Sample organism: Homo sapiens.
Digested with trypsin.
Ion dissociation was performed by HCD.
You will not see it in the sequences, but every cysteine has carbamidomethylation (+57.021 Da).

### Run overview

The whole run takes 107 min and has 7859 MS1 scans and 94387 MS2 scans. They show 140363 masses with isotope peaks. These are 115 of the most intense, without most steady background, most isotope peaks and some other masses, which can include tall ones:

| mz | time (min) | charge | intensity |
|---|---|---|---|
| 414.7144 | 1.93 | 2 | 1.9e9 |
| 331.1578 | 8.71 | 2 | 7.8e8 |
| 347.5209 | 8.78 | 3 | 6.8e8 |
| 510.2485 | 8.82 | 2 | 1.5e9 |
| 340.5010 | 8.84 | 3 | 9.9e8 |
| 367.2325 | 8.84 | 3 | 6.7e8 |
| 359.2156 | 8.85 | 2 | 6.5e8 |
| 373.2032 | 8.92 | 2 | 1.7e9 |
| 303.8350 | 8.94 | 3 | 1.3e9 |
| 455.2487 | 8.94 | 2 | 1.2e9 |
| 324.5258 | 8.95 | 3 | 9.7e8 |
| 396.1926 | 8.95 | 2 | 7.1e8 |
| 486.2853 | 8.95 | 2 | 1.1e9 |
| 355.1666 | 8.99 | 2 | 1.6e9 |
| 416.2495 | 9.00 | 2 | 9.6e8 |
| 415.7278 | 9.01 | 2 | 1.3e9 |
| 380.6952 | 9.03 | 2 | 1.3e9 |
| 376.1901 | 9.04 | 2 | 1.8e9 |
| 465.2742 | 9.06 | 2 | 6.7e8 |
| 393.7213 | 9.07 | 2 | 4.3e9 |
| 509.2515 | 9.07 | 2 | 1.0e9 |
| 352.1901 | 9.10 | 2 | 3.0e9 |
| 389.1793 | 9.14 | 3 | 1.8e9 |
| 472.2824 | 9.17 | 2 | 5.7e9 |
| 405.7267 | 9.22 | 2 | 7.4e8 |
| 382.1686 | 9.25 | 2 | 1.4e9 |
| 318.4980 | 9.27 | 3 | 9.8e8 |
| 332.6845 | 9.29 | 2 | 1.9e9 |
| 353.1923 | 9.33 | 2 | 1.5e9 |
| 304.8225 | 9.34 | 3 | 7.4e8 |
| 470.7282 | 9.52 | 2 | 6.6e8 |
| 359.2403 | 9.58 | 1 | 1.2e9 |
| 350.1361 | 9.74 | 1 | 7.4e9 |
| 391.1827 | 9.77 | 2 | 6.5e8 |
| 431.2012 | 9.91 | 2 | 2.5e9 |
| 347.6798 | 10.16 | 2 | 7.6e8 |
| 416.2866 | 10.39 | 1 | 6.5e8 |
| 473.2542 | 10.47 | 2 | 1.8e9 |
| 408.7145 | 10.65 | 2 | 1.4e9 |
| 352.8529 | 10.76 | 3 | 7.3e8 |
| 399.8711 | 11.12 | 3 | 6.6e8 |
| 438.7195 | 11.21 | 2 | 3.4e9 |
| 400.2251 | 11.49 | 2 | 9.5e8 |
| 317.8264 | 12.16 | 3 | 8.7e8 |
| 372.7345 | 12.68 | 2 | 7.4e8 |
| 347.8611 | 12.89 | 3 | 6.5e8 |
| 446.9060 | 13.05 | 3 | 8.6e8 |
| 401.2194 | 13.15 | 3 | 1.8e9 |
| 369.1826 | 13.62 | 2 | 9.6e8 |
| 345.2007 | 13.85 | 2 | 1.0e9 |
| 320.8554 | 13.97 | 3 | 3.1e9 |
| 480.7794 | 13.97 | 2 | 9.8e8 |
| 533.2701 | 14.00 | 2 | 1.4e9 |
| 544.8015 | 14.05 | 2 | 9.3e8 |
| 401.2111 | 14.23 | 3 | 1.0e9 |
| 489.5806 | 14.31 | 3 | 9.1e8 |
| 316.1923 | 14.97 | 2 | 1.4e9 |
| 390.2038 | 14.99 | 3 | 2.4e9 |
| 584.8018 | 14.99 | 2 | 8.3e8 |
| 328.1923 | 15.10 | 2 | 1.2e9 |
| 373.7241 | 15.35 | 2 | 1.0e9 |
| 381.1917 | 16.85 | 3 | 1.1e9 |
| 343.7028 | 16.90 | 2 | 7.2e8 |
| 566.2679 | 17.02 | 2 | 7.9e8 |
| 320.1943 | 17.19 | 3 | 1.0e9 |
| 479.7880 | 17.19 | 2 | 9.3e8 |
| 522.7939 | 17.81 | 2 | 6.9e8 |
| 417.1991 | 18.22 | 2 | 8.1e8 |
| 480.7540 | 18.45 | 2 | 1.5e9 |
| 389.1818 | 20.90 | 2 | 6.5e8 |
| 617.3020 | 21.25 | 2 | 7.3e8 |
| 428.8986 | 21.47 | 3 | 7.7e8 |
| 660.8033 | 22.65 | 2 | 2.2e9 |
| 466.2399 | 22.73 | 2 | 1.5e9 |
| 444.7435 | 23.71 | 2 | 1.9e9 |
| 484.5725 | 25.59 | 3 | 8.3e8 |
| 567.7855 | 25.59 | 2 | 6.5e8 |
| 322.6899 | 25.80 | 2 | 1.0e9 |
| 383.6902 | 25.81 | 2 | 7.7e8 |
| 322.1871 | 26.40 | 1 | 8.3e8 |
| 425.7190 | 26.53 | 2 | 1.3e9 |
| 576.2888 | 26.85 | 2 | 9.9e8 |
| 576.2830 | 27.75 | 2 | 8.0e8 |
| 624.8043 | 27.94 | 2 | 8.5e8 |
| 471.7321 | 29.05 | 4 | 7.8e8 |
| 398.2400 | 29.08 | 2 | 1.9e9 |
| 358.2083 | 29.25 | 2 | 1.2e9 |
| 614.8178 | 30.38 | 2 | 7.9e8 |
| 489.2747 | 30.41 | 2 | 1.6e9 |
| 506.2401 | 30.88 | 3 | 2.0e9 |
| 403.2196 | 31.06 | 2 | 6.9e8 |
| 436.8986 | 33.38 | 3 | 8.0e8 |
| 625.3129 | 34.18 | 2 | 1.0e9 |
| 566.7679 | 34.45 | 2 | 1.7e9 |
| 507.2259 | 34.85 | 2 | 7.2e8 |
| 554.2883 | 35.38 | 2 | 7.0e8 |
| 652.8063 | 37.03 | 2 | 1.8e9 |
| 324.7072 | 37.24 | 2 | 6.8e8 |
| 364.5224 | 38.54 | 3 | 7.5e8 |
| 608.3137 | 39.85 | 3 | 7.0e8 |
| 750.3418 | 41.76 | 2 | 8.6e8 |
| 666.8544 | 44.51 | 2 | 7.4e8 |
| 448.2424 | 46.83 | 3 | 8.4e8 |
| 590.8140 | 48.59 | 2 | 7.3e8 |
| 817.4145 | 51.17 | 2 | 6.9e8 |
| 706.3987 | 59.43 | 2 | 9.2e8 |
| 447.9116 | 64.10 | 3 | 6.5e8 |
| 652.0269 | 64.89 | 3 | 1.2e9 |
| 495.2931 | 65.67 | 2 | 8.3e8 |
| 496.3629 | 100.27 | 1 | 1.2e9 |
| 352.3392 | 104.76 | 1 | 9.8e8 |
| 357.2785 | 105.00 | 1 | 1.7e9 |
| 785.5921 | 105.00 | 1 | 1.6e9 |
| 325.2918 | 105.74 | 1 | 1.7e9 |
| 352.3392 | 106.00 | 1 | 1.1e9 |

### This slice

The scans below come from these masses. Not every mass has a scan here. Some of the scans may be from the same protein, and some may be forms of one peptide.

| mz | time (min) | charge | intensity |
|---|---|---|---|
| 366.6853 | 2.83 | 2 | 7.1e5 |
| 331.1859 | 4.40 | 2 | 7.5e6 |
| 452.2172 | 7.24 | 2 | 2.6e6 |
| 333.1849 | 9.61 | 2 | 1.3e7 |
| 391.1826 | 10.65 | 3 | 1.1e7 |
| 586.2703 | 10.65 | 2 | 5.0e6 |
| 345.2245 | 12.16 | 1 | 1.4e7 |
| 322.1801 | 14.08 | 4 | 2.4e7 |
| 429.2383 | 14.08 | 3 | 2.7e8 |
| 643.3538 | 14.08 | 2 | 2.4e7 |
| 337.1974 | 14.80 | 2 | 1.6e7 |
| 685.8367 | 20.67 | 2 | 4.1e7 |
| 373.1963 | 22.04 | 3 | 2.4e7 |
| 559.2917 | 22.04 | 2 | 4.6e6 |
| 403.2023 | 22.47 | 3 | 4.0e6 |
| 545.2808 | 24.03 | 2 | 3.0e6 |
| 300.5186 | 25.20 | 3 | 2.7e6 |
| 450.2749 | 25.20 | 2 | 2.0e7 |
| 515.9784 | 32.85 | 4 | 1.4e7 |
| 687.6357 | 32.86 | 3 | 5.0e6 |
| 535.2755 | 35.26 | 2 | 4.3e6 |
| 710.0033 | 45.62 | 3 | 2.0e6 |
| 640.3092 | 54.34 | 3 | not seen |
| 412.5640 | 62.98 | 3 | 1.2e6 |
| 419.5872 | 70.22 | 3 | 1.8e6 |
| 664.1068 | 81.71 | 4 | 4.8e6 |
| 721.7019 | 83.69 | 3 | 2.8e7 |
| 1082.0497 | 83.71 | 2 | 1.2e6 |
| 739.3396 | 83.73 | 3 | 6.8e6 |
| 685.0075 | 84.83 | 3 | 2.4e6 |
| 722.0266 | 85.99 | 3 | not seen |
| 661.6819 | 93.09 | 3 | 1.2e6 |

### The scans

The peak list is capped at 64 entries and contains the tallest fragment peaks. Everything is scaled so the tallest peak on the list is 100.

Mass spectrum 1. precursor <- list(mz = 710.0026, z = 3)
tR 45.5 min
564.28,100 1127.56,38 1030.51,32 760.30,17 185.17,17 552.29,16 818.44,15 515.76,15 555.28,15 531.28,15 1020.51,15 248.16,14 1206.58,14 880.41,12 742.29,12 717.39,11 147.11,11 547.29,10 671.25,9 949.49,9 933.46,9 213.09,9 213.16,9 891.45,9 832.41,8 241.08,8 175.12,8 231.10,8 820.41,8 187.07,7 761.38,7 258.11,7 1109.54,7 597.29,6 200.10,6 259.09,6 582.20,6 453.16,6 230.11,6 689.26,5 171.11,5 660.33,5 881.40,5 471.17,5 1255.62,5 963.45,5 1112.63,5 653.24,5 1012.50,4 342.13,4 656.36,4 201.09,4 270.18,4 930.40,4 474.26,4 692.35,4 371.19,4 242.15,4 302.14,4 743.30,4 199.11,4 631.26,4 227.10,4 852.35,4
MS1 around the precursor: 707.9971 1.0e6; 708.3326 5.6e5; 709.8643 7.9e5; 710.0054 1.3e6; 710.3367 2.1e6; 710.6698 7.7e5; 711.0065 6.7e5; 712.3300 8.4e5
Ranking:
1. EEETEAAIGAPPTATEGPETK, firm
Peak labels:
mz,ion
147.11,y1
171.11,internal IG
187.07,internal EG
199.11,internal PT
201.09,internal EA
227.10,internal PE
231.10,a2
241.08,b2-H2O
242.15,internal AIG
248.16,y2
259.09,b2
302.14,internal TEA
371.19,internal PTAT
471.17,b4-H2O
474.26,y4
515.76,y10++
531.28,y5
555.28,y11-H2O++
564.28,y11++
597.29,internal PPTATE
660.33,y6
671.25,b6-H2O
689.26,b6
742.29,b7-H2O
760.30,b7
761.38,y7
820.41,y17++
832.41,y8
930.40,b9
933.46,y9
1012.50,y10-H2O
1030.51,y10
1109.54,y11-H2O
1127.56,y11
1255.62,y13

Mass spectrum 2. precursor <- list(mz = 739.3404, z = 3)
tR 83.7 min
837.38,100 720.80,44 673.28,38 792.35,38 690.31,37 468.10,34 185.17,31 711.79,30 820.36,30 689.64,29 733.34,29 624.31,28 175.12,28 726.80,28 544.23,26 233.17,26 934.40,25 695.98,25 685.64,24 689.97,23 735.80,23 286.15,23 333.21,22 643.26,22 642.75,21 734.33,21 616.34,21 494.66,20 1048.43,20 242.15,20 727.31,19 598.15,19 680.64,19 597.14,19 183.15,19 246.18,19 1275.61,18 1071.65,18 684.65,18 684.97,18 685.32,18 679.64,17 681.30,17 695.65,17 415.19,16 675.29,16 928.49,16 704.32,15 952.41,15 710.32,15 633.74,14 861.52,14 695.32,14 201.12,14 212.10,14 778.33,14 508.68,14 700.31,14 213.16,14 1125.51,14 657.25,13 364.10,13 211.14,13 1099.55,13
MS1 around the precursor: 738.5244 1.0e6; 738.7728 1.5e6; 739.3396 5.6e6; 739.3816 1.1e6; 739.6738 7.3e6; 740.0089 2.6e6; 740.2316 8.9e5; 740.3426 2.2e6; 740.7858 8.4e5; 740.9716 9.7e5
Ranking: unassigned

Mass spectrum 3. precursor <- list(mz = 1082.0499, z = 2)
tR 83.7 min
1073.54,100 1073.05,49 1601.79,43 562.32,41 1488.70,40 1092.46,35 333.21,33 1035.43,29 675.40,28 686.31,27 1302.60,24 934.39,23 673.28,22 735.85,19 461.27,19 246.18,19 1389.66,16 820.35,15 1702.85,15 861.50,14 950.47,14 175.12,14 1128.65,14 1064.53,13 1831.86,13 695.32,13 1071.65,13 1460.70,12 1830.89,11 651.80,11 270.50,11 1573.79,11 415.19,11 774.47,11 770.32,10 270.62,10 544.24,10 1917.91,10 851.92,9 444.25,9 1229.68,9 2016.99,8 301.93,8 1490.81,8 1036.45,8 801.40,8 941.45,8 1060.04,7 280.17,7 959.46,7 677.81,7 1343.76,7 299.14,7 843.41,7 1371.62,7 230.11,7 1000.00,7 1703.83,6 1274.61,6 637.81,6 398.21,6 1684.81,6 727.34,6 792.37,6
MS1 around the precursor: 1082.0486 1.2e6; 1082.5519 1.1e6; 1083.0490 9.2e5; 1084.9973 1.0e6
Ranking:
1. REEEEFNTGPLSVLTQSVK, firm
Peak labels:
mz,ion
230.11,internal TQ
246.18,y2
333.21,y3
415.19,b3
444.25,y4-NH3
461.27,y4
544.24,b4
562.32,y5
651.80,b11++
673.28,b5
675.40,y6
686.31,b12-H2O++
695.32,b12++
735.85,b13-H2O++
774.47,y7
801.40,b14++
820.35,b6
843.41,b15-NH3++
851.92,b15++
861.50,y8
934.39,b7
950.47,b17-H2O++
959.46,b17++
1000.00,b18-H2O++
1035.43,b8
1071.65,y10
1073.05,precursor-H2O++
1073.54,precursor-NH3++
1092.46,b9
1128.65,y11
1302.60,b11
1343.76,y13
1371.62,b12-H2O
1460.70,a13
1488.70,b13
1490.81,y14
1573.79,a14
1601.79,b14
1684.81,b15-H2O
1702.85,b15
1830.89,b16
1917.91,b17
2016.99,b18

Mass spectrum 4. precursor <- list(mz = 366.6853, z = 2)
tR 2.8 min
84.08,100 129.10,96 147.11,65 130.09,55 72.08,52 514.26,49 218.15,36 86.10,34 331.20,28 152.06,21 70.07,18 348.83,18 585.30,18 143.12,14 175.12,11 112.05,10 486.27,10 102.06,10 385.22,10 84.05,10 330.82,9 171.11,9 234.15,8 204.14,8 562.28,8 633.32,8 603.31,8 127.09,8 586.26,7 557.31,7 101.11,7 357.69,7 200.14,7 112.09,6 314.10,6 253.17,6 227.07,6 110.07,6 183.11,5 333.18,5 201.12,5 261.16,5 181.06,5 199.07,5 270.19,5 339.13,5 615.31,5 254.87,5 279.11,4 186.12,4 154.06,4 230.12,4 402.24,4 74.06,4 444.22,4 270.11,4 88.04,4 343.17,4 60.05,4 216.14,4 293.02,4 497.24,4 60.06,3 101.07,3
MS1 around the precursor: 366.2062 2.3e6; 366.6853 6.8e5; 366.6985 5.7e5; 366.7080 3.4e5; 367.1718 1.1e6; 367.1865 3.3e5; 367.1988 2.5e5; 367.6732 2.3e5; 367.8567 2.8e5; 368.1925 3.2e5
Ranking:
1. [Acetyl]-SGREGGK, firm
Peak labels:
mz,ion
60.05,immonium S
84.05,immonium E-H2O
84.08,immonium K-NH3
101.11,immonium K
102.06,a1
112.09,immonium R-NH3
129.10,y1-H2O
130.09,y1-NH3
147.11,y1
186.12,y2-H2O
204.14,y2
261.16,y3
343.17,b3
586.26,b6

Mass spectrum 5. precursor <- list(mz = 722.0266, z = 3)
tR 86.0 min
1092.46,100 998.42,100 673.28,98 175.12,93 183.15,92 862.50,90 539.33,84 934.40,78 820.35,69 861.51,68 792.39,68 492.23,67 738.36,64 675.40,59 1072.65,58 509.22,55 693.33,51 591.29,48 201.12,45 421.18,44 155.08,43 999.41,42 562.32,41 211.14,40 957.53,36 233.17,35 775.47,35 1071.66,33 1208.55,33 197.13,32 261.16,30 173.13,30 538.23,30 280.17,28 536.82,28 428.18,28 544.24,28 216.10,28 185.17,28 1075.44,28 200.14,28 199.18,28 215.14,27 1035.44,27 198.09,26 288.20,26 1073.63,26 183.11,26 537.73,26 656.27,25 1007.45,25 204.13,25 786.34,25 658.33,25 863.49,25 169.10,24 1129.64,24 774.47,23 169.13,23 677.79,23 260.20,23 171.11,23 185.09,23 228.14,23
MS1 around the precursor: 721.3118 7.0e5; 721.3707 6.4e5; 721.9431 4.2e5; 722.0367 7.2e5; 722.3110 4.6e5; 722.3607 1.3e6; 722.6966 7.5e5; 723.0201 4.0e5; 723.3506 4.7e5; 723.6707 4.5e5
Ranking:
1. REEEEFNTGPLSVLTQSVK with an M+1 precursor, speculative
Peak labels:
mz,ion
509.22,b8-H2O++
537.73,b9-H2O++
538.23,b9-NH3++
544.24,b4
562.32,y5
673.28,b5
675.40,y6
774.47,y7
775.47,y7 isotope
792.39,b14-H2O++
820.35,b6
861.51,y8
934.40,b7
1007.45,a8
1035.44,b8
1071.66,y10
1075.44,b9-NH3
1092.46,b9

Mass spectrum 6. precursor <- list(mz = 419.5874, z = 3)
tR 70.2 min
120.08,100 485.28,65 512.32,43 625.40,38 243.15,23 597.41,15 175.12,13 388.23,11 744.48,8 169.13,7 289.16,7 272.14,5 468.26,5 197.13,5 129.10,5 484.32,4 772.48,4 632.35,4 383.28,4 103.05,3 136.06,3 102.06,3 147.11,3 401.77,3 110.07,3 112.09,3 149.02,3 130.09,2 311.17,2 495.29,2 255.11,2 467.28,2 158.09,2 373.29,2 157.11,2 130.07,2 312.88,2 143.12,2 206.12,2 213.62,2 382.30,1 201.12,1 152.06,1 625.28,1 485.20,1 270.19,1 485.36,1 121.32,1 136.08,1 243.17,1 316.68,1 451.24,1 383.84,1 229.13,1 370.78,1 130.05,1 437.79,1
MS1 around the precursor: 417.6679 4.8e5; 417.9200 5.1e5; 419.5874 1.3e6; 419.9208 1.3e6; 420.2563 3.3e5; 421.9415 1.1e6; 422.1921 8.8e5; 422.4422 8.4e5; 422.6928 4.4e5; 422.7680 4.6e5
Ranking:
1. RLLELFPVNR, firm
Peak labels:
mz,ion
102.06,immonium E
112.09,immonium R-NH3
120.08,immonium F
157.11,y1-H2O
158.09,y1-NH3
169.13,internal PV-CO
175.12,y1
197.13,internal PV
243.15,y4++
270.19,b2
272.14,y2-NH3
289.16,y2
311.17,internal PVN
316.68,y5++
383.28,b3
388.23,y3
468.26,y4-NH3
484.32,a4
485.28,y4
495.29,b4-NH3
512.32,b4
597.41,a5
625.40,b5
632.35,y5
744.48,a6
772.48,b6

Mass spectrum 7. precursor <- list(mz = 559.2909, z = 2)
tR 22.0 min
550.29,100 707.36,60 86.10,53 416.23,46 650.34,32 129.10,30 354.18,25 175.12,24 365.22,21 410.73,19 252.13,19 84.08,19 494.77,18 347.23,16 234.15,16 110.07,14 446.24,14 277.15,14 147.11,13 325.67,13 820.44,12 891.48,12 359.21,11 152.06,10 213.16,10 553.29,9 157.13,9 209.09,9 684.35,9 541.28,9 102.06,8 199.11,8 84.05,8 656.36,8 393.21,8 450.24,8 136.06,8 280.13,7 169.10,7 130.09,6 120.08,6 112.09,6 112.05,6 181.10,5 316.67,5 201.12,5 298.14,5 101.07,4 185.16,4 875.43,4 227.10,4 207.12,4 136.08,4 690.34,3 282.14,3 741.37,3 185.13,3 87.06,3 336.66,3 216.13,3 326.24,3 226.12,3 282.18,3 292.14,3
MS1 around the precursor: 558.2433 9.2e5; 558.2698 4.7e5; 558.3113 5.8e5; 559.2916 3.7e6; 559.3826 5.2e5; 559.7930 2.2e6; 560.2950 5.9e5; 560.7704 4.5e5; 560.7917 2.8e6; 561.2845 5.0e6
Ranking:
1. EPALGPHGPSR, firm
Peak labels:
mz,ion
84.05,immonium E-H2O
86.10,immonium L/I
102.06,a1
110.07,immonium H
112.09,immonium R-NH3
157.13,internal AL-CO
169.10,internal PA
175.12,y1
185.13,internal AL
199.11,a2
209.09,b2-H2O
227.10,b2
277.15,y5++
280.13,b3-H2O
292.14,internal GPH
298.14,b3
316.67,y6-H2O++
325.67,y6++
354.18,y7++
359.21,y3
393.21,b4-H2O
410.73,y8++
416.23,y4
446.24,y9++
450.24,b5-H2O
494.77,y10++
550.29,precursor-H2O++
553.29,y5
650.34,y6
684.35,b7-H2O
707.36,y7
741.37,b8-H2O
820.44,y8
891.48,y9

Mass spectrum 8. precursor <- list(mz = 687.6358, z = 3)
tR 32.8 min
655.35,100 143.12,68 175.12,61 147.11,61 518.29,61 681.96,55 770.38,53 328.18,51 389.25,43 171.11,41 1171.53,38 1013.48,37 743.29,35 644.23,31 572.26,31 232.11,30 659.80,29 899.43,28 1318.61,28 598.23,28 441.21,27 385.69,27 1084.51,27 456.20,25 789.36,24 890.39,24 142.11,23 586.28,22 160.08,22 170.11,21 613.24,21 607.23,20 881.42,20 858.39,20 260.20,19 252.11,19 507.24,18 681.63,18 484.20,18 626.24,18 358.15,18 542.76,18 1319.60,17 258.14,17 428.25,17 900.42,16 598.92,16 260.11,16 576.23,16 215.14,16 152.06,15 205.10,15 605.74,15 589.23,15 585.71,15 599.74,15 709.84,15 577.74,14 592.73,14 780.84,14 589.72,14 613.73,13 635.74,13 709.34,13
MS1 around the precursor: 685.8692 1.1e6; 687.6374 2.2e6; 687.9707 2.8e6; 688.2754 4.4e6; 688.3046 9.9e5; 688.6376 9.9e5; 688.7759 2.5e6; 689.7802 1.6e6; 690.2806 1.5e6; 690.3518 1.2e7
Ranking:
1. MTNHCVFSANEDHETIR, firm
Peak labels:
mz,ion
175.12,y1
205.10,a2
215.14,internal TI
232.11,internal CV-CO
252.11,internal NH
260.11,internal CV
328.18,y5++
385.69,y6++
389.25,y3
441.21,y7-H2O++
456.20,a4
484.20,b4
507.24,y8++
518.29,y4
542.76,y9++
572.26,y14+++
586.28,y10++
644.23,b5
655.35,y5
659.80,y11++
681.63,precursor-H2O+++
681.96,precursor-NH3+++
709.34,y12++
709.84,y12++ isotope
743.29,b6
770.38,y6
780.84,y13-NH3++
789.36,y13++
881.42,y7-H2O
899.43,y7
1013.48,y8
1084.51,y9
1171.53,y10
1318.61,y11

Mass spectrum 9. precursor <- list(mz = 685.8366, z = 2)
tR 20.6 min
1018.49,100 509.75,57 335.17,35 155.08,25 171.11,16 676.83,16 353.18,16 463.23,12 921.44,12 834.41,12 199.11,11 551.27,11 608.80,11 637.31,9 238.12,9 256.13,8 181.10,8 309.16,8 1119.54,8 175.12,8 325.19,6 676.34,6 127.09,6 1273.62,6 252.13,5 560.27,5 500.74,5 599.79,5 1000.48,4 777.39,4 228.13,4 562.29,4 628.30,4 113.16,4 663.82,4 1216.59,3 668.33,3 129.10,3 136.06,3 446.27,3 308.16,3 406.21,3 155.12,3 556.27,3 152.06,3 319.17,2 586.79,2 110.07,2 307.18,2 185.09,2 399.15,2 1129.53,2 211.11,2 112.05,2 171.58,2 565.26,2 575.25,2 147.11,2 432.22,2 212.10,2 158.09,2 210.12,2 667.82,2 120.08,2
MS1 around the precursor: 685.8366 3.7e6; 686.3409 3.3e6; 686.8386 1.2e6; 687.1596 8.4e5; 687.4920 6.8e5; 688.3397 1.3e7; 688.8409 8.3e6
Ranking:
1. PGPTPSGTNVGSSGR, firm
Peak labels:
mz,ion
127.09,a2
155.08,b2
158.09,y1-NH3
171.11,internal PT-CO
175.12,y1
181.10,internal PT-H2O
185.09,internal PS
199.11,internal PT
238.12,internal GPT-H2O
252.13,b3
256.13,internal GPT
319.17,y3
325.19,a4
335.17,b4-H2O
353.18,b4
406.21,y4
432.22,b5-H2O
463.23,y5
500.74,y11-H2O++
509.75,y11++
551.27,y12-H2O++
556.27,internal PSGTNV
560.27,y12++
562.29,y6
599.79,y13-H2O++
608.80,y13++
628.30,y14-H2O++
637.31,y14++
676.34,y7
676.83,precursor-H2O++
777.39,y8
834.41,y9
921.44,y10
1000.48,y11-H2O
1018.49,y11
1119.54,y12
1216.59,y13
1273.62,y14

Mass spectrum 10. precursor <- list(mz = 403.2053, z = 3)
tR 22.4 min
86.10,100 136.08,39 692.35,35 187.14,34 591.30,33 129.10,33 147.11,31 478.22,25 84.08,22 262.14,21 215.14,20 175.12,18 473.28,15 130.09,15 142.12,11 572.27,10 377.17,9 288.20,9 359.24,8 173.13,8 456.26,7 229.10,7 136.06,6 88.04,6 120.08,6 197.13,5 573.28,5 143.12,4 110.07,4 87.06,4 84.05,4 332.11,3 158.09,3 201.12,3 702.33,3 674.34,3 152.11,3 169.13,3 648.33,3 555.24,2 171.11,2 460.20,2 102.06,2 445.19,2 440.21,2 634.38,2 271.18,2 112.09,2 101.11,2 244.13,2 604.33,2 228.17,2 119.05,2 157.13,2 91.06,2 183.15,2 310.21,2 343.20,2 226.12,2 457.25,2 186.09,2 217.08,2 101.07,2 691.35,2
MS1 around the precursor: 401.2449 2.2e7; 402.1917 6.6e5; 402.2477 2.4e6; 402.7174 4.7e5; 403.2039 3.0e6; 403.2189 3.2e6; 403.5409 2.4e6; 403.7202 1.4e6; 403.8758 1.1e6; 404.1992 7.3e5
Ranking:
1. KVDNDYNALR, firm
Peak labels:
mz,ion
84.08,immonium K-NH3
86.10,immonium L/I
87.06,immonium N
88.04,immonium D
101.11,a1
112.09,immonium R-NH3
136.08,immonium Y
158.09,y1-NH3
175.12,y1
228.17,b2
271.18,y2-NH3
288.20,y2
343.20,b3
359.24,y3
440.21,b4-NH3
456.26,y4-NH3
473.28,y4
572.27,b5

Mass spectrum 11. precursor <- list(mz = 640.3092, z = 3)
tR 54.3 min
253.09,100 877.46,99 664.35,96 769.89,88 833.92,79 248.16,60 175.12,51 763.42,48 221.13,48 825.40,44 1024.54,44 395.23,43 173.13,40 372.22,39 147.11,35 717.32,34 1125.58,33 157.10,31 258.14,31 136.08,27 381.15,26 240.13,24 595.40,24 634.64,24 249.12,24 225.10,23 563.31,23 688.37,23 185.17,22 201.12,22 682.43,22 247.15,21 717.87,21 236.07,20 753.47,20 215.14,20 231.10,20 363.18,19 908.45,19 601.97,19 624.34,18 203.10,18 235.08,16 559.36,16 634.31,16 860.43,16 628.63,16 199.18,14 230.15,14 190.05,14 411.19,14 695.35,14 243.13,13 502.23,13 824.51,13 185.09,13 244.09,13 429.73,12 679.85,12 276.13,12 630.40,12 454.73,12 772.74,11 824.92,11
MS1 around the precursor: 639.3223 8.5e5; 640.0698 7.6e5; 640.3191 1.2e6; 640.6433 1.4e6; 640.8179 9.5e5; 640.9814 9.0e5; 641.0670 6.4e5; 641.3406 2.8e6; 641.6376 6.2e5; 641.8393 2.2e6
Ranking:
1. DHQYQFLEDAVRNQR, firm
Peak labels:
mz,ion
136.08,immonium Y
175.12,y1
225.10,a2
235.08,b2-H2O
253.09,b2
372.22,y6++
381.15,b3
429.73,y7++
601.97,y14+++
624.34,y10++
634.31,precursor-H2O+++
634.64,precursor-NH3+++
679.85,y11-NH3++
688.37,y11++
769.89,y12++
824.92,y13-H2O++
825.40,y13-NH3++
833.92,y13++

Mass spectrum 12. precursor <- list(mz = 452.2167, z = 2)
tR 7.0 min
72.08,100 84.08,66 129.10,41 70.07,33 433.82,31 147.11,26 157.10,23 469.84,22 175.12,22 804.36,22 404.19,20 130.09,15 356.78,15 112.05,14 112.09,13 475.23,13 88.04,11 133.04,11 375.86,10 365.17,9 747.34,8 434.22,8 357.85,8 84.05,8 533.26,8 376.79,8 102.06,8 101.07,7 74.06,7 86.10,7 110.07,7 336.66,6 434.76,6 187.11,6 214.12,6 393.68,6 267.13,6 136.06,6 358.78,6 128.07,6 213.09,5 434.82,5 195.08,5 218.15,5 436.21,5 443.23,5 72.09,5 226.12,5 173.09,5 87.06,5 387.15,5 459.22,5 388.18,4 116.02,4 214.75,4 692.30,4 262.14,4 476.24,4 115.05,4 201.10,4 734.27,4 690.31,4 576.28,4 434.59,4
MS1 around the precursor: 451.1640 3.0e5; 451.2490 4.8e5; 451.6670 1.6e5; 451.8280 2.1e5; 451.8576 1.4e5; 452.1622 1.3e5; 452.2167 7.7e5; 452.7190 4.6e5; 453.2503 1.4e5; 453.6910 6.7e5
Ranking:
1. VGGGGTAGGDR, firm
Peak labels:
mz,ion
72.08,immonium V
74.06,immonium T
88.04,immonium D
112.09,immonium R-NH3
129.10,a2
157.10,b2
175.12,y1
214.12,b3
336.66,y8-H2O++
365.17,y9-H2O++
393.68,y10-H2O++
404.19,y4
475.23,y5
576.28,y6
747.34,y9
804.36,y10
Probable co-eluting peptide: KSDGACDSPSSDK (3+), giving y1 147.11, y2 262.14, b4 388.18, y4 436.21, b5 459.22, y5 533.26

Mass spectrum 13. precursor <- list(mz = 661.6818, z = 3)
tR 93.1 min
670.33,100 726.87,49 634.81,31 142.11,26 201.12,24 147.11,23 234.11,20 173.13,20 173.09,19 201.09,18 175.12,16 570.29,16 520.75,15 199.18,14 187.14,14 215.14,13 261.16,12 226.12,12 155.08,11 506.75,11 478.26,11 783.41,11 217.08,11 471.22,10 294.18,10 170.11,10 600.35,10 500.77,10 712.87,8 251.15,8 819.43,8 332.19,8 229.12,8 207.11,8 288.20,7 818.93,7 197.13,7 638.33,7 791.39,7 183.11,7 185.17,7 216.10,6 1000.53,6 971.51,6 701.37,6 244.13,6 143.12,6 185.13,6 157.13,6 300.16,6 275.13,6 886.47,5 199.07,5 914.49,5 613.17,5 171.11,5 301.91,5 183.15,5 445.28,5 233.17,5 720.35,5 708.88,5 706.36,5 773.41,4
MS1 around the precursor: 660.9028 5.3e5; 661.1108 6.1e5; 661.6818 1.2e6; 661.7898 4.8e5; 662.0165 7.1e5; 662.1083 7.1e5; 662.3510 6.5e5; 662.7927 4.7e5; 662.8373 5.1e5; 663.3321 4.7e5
Ranking:
1. SLREHM[Oxidation]GNVVEALIALTN, firm
Peak labels:
mz,ion
157.13,internal AL-CO
173.09,internal EA-CO
173.13,a2
183.11,b2-H2O
185.13,internal AL
187.14,internal LT-CO
197.13,internal LT-H2O
201.09,internal EA
201.12,b2
215.14,internal LT
216.10,y2-H2O
217.08,y2-NH3
229.12,internal VE
234.11,y2
300.16,internal VEA
471.22,b8++
520.75,b9++
570.29,b10++
634.81,b11++
670.33,b12++
726.87,b13++
783.41,b14++
818.93,b15++
819.43,b15++ isotope

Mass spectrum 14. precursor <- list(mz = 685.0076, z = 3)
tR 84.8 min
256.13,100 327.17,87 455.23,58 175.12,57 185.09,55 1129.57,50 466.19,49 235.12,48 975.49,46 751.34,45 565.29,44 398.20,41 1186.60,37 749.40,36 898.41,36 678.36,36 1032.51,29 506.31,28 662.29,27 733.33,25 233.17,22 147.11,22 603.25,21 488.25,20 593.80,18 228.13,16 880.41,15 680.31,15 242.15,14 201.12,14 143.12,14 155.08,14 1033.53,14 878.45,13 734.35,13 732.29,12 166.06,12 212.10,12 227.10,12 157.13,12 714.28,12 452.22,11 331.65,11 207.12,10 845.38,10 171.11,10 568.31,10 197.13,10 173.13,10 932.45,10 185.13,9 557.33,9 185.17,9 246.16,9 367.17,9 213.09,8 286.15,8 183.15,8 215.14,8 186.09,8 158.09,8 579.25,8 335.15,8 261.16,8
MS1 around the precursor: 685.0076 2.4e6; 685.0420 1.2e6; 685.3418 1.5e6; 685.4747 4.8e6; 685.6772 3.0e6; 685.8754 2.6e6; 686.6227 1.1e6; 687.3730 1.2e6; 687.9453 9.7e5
Ranking:
1. [Acetyl]-AAAAAGLGGGGAGPGPEAGDFLAR, firm
Peak labels:
mz,ion
143.12,internal GL-CO
155.08,internal GP
157.13,internal LA-CO
158.09,y1-NH3
171.11,internal GL
175.12,y1
185.09,b2
185.13,internal LA
186.09,internal GGA
212.10,internal GPG
227.10,internal PE
228.13,a3
233.17,internal FL-CO
242.15,internal AGL
246.16,y2
256.13,b3
261.16,internal FL
327.17,b4
398.20,b5
455.23,b6
488.25,y9++
506.31,y4
565.29,y11++
568.31,b7
593.80,y12++
678.36,y6
734.35,y17-H2O++
749.40,y7
878.45,y8
975.49,y9
1032.51,y10
1129.57,y11
1186.60,y12

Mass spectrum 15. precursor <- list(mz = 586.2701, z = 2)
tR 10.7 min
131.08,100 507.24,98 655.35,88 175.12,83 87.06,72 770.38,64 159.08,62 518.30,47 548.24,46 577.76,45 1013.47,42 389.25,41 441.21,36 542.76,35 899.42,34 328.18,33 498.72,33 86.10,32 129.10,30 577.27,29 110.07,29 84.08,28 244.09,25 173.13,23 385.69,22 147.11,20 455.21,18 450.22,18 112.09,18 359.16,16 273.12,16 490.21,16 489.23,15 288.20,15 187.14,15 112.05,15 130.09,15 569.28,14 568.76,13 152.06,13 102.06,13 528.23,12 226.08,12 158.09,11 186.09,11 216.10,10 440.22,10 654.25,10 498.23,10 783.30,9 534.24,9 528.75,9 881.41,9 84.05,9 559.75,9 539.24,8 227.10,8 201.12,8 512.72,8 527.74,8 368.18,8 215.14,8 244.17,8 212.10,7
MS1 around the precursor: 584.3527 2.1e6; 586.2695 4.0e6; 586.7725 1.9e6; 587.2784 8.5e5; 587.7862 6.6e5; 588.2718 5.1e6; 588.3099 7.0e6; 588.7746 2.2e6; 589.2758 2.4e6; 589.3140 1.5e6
Relative to scan 8, the neutral mass is about 889.36 Da lighter. Shared peaks include scan 8's y5, y5++, y6, y6++, y7, y8, y8++ and y9++.
Ranking:
1. SANEDHETIR, firm
Peak labels:
mz,ion
84.05,immonium E-H2O
86.10,immonium L/I
87.06,immonium N
102.06,immonium E
110.07,immonium H
112.09,immonium R-NH3
131.08,a2
158.09,y1-NH3
159.08,b2
175.12,y1
186.09,internal AN
187.14,internal TI-CO
215.14,internal TI
216.10,internal NE-CO
226.08,internal NE-H2O
244.09,internal NE
273.12,b3
288.20,y2
328.18,y5++
385.69,y6++
389.25,y3
441.21,y7-H2O++
450.22,y7++
490.21,b9-H2O++
498.23,y8-H2O++
498.72,y8-NH3++
507.24,y8++
518.30,y4
534.24,y9-NH3++
542.76,y9++
577.27,precursor-H2O++
577.76,precursor-NH3++
654.25,b6
655.35,y5
770.38,y6
783.30,b7
881.41,y7-H2O
899.42,y7
1013.47,y8

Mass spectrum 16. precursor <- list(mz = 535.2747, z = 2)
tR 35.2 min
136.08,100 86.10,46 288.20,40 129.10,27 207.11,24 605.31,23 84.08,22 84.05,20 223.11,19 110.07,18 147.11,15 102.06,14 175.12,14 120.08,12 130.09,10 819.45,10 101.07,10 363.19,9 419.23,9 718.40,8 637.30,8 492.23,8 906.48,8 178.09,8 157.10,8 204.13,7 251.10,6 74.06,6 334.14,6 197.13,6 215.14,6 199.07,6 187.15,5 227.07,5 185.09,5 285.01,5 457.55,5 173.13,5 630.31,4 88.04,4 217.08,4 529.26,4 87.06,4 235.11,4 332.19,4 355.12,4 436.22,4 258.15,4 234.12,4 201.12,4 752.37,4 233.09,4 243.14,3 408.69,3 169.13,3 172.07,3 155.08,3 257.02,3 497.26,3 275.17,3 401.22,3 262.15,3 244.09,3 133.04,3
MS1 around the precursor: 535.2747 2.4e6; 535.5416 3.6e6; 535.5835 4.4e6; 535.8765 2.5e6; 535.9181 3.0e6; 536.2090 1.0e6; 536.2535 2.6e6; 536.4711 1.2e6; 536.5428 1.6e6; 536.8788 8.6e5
Ranking:
1. YSTLLESEK, firm
Peak labels:
mz,ion
74.06,immonium T
84.05,immonium E-H2O
84.08,immonium K-NH3
86.10,immonium L/I
102.06,immonium E
129.10,y1-H2O
130.09,y1-NH3
136.08,immonium Y
147.11,y1
187.15,internal TL-CO
197.13,internal TL-H2O
215.14,internal TL
223.11,a2
233.09,b2-H2O
243.14,internal LE
251.10,b2
258.15,y2-H2O
334.14,b3-H2O
363.19,y3
401.22,y7-H2O++
492.23,y4
718.40,y6
819.45,y7
906.48,y8

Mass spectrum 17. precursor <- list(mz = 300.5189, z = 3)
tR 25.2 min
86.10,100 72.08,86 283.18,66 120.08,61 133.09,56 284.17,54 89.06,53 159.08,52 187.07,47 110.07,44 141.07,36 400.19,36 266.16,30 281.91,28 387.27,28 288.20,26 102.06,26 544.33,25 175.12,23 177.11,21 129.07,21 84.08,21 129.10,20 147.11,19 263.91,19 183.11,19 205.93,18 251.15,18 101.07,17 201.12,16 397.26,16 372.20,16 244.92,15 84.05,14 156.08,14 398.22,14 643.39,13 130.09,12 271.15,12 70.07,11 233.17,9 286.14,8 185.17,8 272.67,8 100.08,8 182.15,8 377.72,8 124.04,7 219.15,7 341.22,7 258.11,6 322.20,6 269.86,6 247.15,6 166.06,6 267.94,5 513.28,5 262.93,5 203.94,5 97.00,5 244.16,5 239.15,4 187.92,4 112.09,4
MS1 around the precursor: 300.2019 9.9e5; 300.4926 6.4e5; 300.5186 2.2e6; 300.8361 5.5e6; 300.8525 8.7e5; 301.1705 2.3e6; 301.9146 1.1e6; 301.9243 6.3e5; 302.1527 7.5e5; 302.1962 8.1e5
Ranking:
1. RNELVIR, good
Peak labels:
mz,ion
72.08,immonium V
84.05,immonium E-H2O
86.10,immonium L/I
102.06,immonium E
112.09,immonium R-NH3
175.12,y1
271.15,b2
288.20,y2
372.20,a3
387.27,y3
400.19,b3
513.28,b4

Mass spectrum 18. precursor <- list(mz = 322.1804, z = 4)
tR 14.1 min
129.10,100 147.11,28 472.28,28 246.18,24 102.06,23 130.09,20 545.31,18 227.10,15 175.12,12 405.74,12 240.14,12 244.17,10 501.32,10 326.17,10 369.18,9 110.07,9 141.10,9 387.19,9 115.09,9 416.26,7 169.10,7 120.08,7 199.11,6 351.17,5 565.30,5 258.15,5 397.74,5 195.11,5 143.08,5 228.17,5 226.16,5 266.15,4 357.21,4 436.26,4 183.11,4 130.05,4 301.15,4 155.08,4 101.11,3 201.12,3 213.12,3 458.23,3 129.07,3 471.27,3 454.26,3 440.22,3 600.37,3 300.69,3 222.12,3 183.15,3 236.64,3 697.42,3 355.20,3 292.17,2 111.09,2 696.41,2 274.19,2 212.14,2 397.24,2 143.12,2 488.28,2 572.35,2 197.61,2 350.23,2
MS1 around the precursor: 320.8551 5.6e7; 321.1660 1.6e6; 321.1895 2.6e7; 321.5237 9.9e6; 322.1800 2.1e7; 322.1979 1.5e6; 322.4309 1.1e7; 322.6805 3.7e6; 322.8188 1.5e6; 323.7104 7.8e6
Ranking:
1. KEEAEVKPEVK, firm
Peak labels:
mz,ion
101.11,a1
102.06,immonium E
129.10,y1-H2O
130.09,y1-NH3
147.11,y1
228.17,y2-H2O
236.64,y4++
240.14,b2-H2O
246.18,y2
258.15,b2
292.17,y5-NH3++
300.69,y5++
326.17,internal PEV
350.23,y6++
355.20,internal KPE
357.21,y3-H2O
369.18,b3-H2O
387.19,b3
405.74,y7-H2O++
440.22,b4-H2O
454.26,y4-H2O
458.23,b4
472.28,y4
600.37,y5

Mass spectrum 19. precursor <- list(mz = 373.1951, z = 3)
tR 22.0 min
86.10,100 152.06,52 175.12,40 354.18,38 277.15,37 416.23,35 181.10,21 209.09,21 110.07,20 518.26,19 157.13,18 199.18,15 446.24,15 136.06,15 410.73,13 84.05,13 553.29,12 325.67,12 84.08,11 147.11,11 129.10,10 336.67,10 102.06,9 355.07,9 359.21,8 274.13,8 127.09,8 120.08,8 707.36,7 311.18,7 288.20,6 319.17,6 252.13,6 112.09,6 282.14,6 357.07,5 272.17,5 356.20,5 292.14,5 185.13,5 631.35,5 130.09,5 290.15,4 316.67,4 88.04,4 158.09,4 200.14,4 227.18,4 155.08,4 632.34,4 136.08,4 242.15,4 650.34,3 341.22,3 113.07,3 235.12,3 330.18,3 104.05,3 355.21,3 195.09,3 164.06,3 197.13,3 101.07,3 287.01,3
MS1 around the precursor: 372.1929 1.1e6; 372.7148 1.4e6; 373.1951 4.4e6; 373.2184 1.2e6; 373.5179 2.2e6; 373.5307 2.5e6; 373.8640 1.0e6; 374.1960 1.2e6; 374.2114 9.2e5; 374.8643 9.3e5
Same neutral mass as scan 7, in a different charge state and at about the same time. Shared peaks include that scan's y5, y5++, y6, y6++, y7, y7++, y8++ and y9++.
Ranking:
1. EPALGPHGPSR, firm
Peak labels:
mz,ion
84.05,immonium E-H2O
86.10,immonium L/I
102.06,a1
110.07,immonium H
112.09,immonium R-NH3
127.09,internal GP-CO
155.08,internal GP
157.13,internal AL-CO
158.09,y1-NH3
175.12,y1
185.13,internal AL
195.09,internal HG
209.09,b2-H2O
235.12,internal PH
242.15,internal ALG
277.15,y5++
292.14,internal GPH
316.67,y6-H2O++
325.67,y6++
330.18,y10+++
354.18,y7++
359.21,y3
410.73,y8++
416.23,y4
446.24,y9++
553.29,y5
650.34,y6
707.36,y7

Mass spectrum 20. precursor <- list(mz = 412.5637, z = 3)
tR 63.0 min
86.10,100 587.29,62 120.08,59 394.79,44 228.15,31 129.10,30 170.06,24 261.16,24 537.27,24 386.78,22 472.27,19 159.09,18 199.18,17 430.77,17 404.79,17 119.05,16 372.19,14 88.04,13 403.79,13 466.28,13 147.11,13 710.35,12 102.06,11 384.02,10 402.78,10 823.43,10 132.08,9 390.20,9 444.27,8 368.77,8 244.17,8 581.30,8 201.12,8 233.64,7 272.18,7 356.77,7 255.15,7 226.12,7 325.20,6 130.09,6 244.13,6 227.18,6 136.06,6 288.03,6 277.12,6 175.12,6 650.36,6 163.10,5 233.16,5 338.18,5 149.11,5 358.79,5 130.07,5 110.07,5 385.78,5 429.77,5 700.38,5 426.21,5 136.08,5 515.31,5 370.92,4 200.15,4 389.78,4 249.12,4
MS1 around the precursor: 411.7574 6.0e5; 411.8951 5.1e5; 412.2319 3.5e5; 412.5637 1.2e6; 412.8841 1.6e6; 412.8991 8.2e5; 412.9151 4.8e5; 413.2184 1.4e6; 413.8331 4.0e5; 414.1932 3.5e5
Ranking:
1. WILLEDYRK, firm
Peak labels:
mz,ion
86.10,immonium L/I
88.04,immonium D
102.06,immonium E
129.10,y1-H2O
130.09,y1-NH3
136.08,immonium Y
147.11,y1
159.09,immonium W
233.64,y3++
272.18,a2
466.28,y3
581.30,y4
710.35,y5
823.43,y6
Probable co-eluting peptide: RAPFDLFENK (3+), giving b2 228.15, y2 261.16, b3 325.20, y3 390.20, b4 472.27, y4 537.27, b5 587.29, y5 650.36, b6 700.38

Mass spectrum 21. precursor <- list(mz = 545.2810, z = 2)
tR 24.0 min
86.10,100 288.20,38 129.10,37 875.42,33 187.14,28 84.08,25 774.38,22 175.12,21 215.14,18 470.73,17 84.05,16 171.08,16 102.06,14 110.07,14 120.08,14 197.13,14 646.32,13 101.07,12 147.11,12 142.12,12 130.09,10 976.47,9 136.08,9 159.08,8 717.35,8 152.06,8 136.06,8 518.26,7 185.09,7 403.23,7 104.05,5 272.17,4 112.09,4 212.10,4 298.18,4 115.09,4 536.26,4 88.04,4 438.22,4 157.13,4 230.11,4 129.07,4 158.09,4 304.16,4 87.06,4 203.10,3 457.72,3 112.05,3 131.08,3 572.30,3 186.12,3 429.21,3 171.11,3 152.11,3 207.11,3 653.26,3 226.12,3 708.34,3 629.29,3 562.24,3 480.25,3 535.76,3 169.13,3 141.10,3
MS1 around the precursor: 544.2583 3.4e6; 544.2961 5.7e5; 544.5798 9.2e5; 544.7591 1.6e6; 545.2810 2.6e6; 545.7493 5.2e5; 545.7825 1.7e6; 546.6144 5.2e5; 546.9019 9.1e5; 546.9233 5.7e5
Ranking:
1. ITTGAQDDLR, firm
Peak labels:
mz,ion
84.05,immonium Q-NH3
86.10,immonium L/I
88.04,immonium D
101.07,immonium Q
112.09,immonium R-NH3
129.07,internal GA
131.08,internal TG-CO
158.09,y1-NH3
159.08,internal TG
175.12,y1
185.09,internal TT-H2O
187.14,a2
197.13,b2-H2O
203.10,internal TT
212.10,internal TGA-H2O
215.14,b2
230.11,internal TGA
288.20,y2
298.18,b3-H2O
403.23,y3
429.21,y8-H2O++
438.22,y8++
518.26,y4
629.29,y5-NH3
646.32,y5
717.35,y6
774.38,y7
875.42,y8
976.47,y9

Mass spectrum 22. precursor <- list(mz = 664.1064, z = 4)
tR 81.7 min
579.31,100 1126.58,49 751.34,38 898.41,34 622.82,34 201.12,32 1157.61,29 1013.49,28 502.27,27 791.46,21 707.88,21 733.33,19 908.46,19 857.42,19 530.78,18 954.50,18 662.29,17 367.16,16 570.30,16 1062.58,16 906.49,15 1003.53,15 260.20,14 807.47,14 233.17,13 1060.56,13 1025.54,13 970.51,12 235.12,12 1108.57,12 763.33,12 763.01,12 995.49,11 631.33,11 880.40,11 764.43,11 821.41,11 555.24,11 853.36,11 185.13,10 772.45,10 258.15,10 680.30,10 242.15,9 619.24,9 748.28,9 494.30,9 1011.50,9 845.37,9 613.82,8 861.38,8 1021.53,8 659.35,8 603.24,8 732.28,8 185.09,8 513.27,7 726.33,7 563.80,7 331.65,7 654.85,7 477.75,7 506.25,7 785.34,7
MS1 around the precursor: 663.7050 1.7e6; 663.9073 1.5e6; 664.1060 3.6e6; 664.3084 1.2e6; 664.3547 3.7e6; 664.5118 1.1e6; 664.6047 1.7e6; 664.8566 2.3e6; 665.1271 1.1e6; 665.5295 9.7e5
Ranking:
1. AIGSSPLGSGEGLLGLSPGPN[Deamidated]GHSHLLK, good
Peak labels:
mz,ion
185.09,internal SP
185.13,b2
201.12,internal LS
242.15,b3
258.15,internal IGS
260.20,y2
367.16,internal PGPN[Deamidated]
502.27,y9++
513.27,b6
530.78,y10++
570.30,y11-H2O++
579.31,y11++
613.82,y12-H2O++
622.82,y12++
707.88,y14++
764.43,y15++
791.46,y7
906.49,y8
995.49,b12-H2O
1003.53,y9
1013.49,b12
1060.56,y10
1108.57,b13-H2O
1126.58,b13
1157.61,y11

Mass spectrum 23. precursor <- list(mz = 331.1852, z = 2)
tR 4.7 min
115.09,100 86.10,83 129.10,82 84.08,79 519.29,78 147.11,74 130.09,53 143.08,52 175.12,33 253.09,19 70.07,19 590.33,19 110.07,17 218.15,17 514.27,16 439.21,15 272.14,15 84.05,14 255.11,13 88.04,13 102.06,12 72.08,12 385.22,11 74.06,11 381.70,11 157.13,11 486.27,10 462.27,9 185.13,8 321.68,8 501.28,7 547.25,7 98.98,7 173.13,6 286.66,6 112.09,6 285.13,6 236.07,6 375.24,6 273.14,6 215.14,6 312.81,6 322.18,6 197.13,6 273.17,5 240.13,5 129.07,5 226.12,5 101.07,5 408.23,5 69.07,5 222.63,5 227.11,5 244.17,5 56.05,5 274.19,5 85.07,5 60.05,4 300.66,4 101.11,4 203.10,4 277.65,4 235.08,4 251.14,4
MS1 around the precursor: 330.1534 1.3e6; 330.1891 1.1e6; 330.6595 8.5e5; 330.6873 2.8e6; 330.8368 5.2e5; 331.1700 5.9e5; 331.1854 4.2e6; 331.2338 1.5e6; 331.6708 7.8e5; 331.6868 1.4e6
Ranking:
1. AAGSTVR, firm
Peak labels:
mz,ion
60.05,immonium S
72.08,immonium V
74.06,immonium T
112.09,immonium R-NH3
115.09,a2
143.08,b2
175.12,y1
222.63,y4-H2O++
251.14,y5-H2O++
274.19,y2
286.66,y6-H2O++
322.18,precursor-H2O++
375.24,y3
462.27,y4
501.28,y5-H2O
519.29,y5
590.33,y6

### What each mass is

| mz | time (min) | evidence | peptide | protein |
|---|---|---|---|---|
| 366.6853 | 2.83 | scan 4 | [Acetyl]-SGREGGK | TMA7 |
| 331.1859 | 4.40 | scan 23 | AAGSTVR | SEC61B |
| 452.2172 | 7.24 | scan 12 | VGGGGTAGGDR | EIF3J |
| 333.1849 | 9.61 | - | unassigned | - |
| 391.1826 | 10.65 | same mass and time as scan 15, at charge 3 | SANEDHETIR | BZW2 |
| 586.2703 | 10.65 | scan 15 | SANEDHETIR | BZW2 |
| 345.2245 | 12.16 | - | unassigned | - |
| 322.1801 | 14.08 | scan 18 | KEEAEVKPEVK | EIF3J |
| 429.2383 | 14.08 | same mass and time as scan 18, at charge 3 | KEEAEVKPEVK | EIF3J |
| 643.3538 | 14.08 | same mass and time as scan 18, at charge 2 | KEEAEVKPEVK | EIF3J |
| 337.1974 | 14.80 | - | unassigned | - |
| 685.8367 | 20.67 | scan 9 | PGPTPSGTNVGSSGR | SEC61B |
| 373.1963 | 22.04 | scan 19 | EPALGPHGPSR | RAVER1 |
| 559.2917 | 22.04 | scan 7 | EPALGPHGPSR | RAVER1 |
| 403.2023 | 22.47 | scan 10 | KVDNDYNALR | URI1 |
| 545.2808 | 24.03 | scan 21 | ITTGAQDDLR | AFG3L2 |
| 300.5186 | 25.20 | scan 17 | RNELVIR | G6PD |
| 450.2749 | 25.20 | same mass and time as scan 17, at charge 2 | RNELVIR | G6PD |
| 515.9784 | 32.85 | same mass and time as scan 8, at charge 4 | MTNHCVFSANEDHETIR | BZW2 |
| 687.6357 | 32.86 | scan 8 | MTNHCVFSANEDHETIR | BZW2 |
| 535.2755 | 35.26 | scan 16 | YSTLLESEK | ADA2 |
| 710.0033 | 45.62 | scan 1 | EEETEAAIGAPPTATEGPETK | TRIM28 |
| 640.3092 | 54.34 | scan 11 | DHQYQFLEDAVRNQR | TRIM28 |
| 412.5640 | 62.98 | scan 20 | WILLEDYRK | ADA2 |
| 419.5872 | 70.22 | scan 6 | RLLELFPVNR | BZW2 |
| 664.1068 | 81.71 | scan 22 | AIGSSPLGSGEGLLGLSPGPN[Deamidated]GHSHLLK | RAVER1 (or a close relative) |
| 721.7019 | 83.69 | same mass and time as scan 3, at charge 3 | REEEEFNTGPLSVLTQSVK | SNRPD2 |
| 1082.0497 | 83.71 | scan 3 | REEEEFNTGPLSVLTQSVK | SNRPD2 |
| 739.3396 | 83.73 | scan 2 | unassigned | - |
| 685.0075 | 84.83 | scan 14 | [Acetyl]-AAAAAGLGGGGAGPGPEAGDFLAR | F8A1 |
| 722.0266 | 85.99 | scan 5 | REEEEFNTGPLSVLTQSVK with an M+1 precursor (only a guess) | SNRPD2, if the peptide is right |
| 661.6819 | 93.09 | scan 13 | SLREHM[Oxidation]GNVVEALIALTN | HYPK |

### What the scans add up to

- Scans 1 and 11: 2 peptides of Transcription intermediary factor 1-beta (TRIM28, Q13263). These scans cover residues 239-253 and 555-575 of its 835 residues.
- Scans 6, 8 and 15: 3 peptides of eIF5-mimic protein 1 (BZW2, Q9Y6E2). These scans cover residues 93-109 and 215-224 of its 419 residues.
- Scans 7, 19 and 22: 2 peptides of Isoform 2 of Ribonucleoprotein PTB-binding 1 (RAVER1, Q8IY67-2). These scans cover residues 603-613 and 664-691 of its 739 residues. 1 of the peptides could also come from a close relative.
- Scans 9 and 23: 2 peptides of Protein transport protein Sec61 subunit beta (SEC61B, P60468). These scans cover residues 2-16 and 26-32 of its 96 residues.
- Scans 12 and 18: 2 peptides of Eukaryotic translation initiation factor 3 subunit J (EIF3J, O75822). These scans cover residues 28-38 and 60-70 of its 258 residues.
- Scans 16 and 20: 2 peptides of Adenosine deaminase 2 (ADA2, Q9NZK5). These scans cover residues 162-170 and 482-490 of its 511 residues.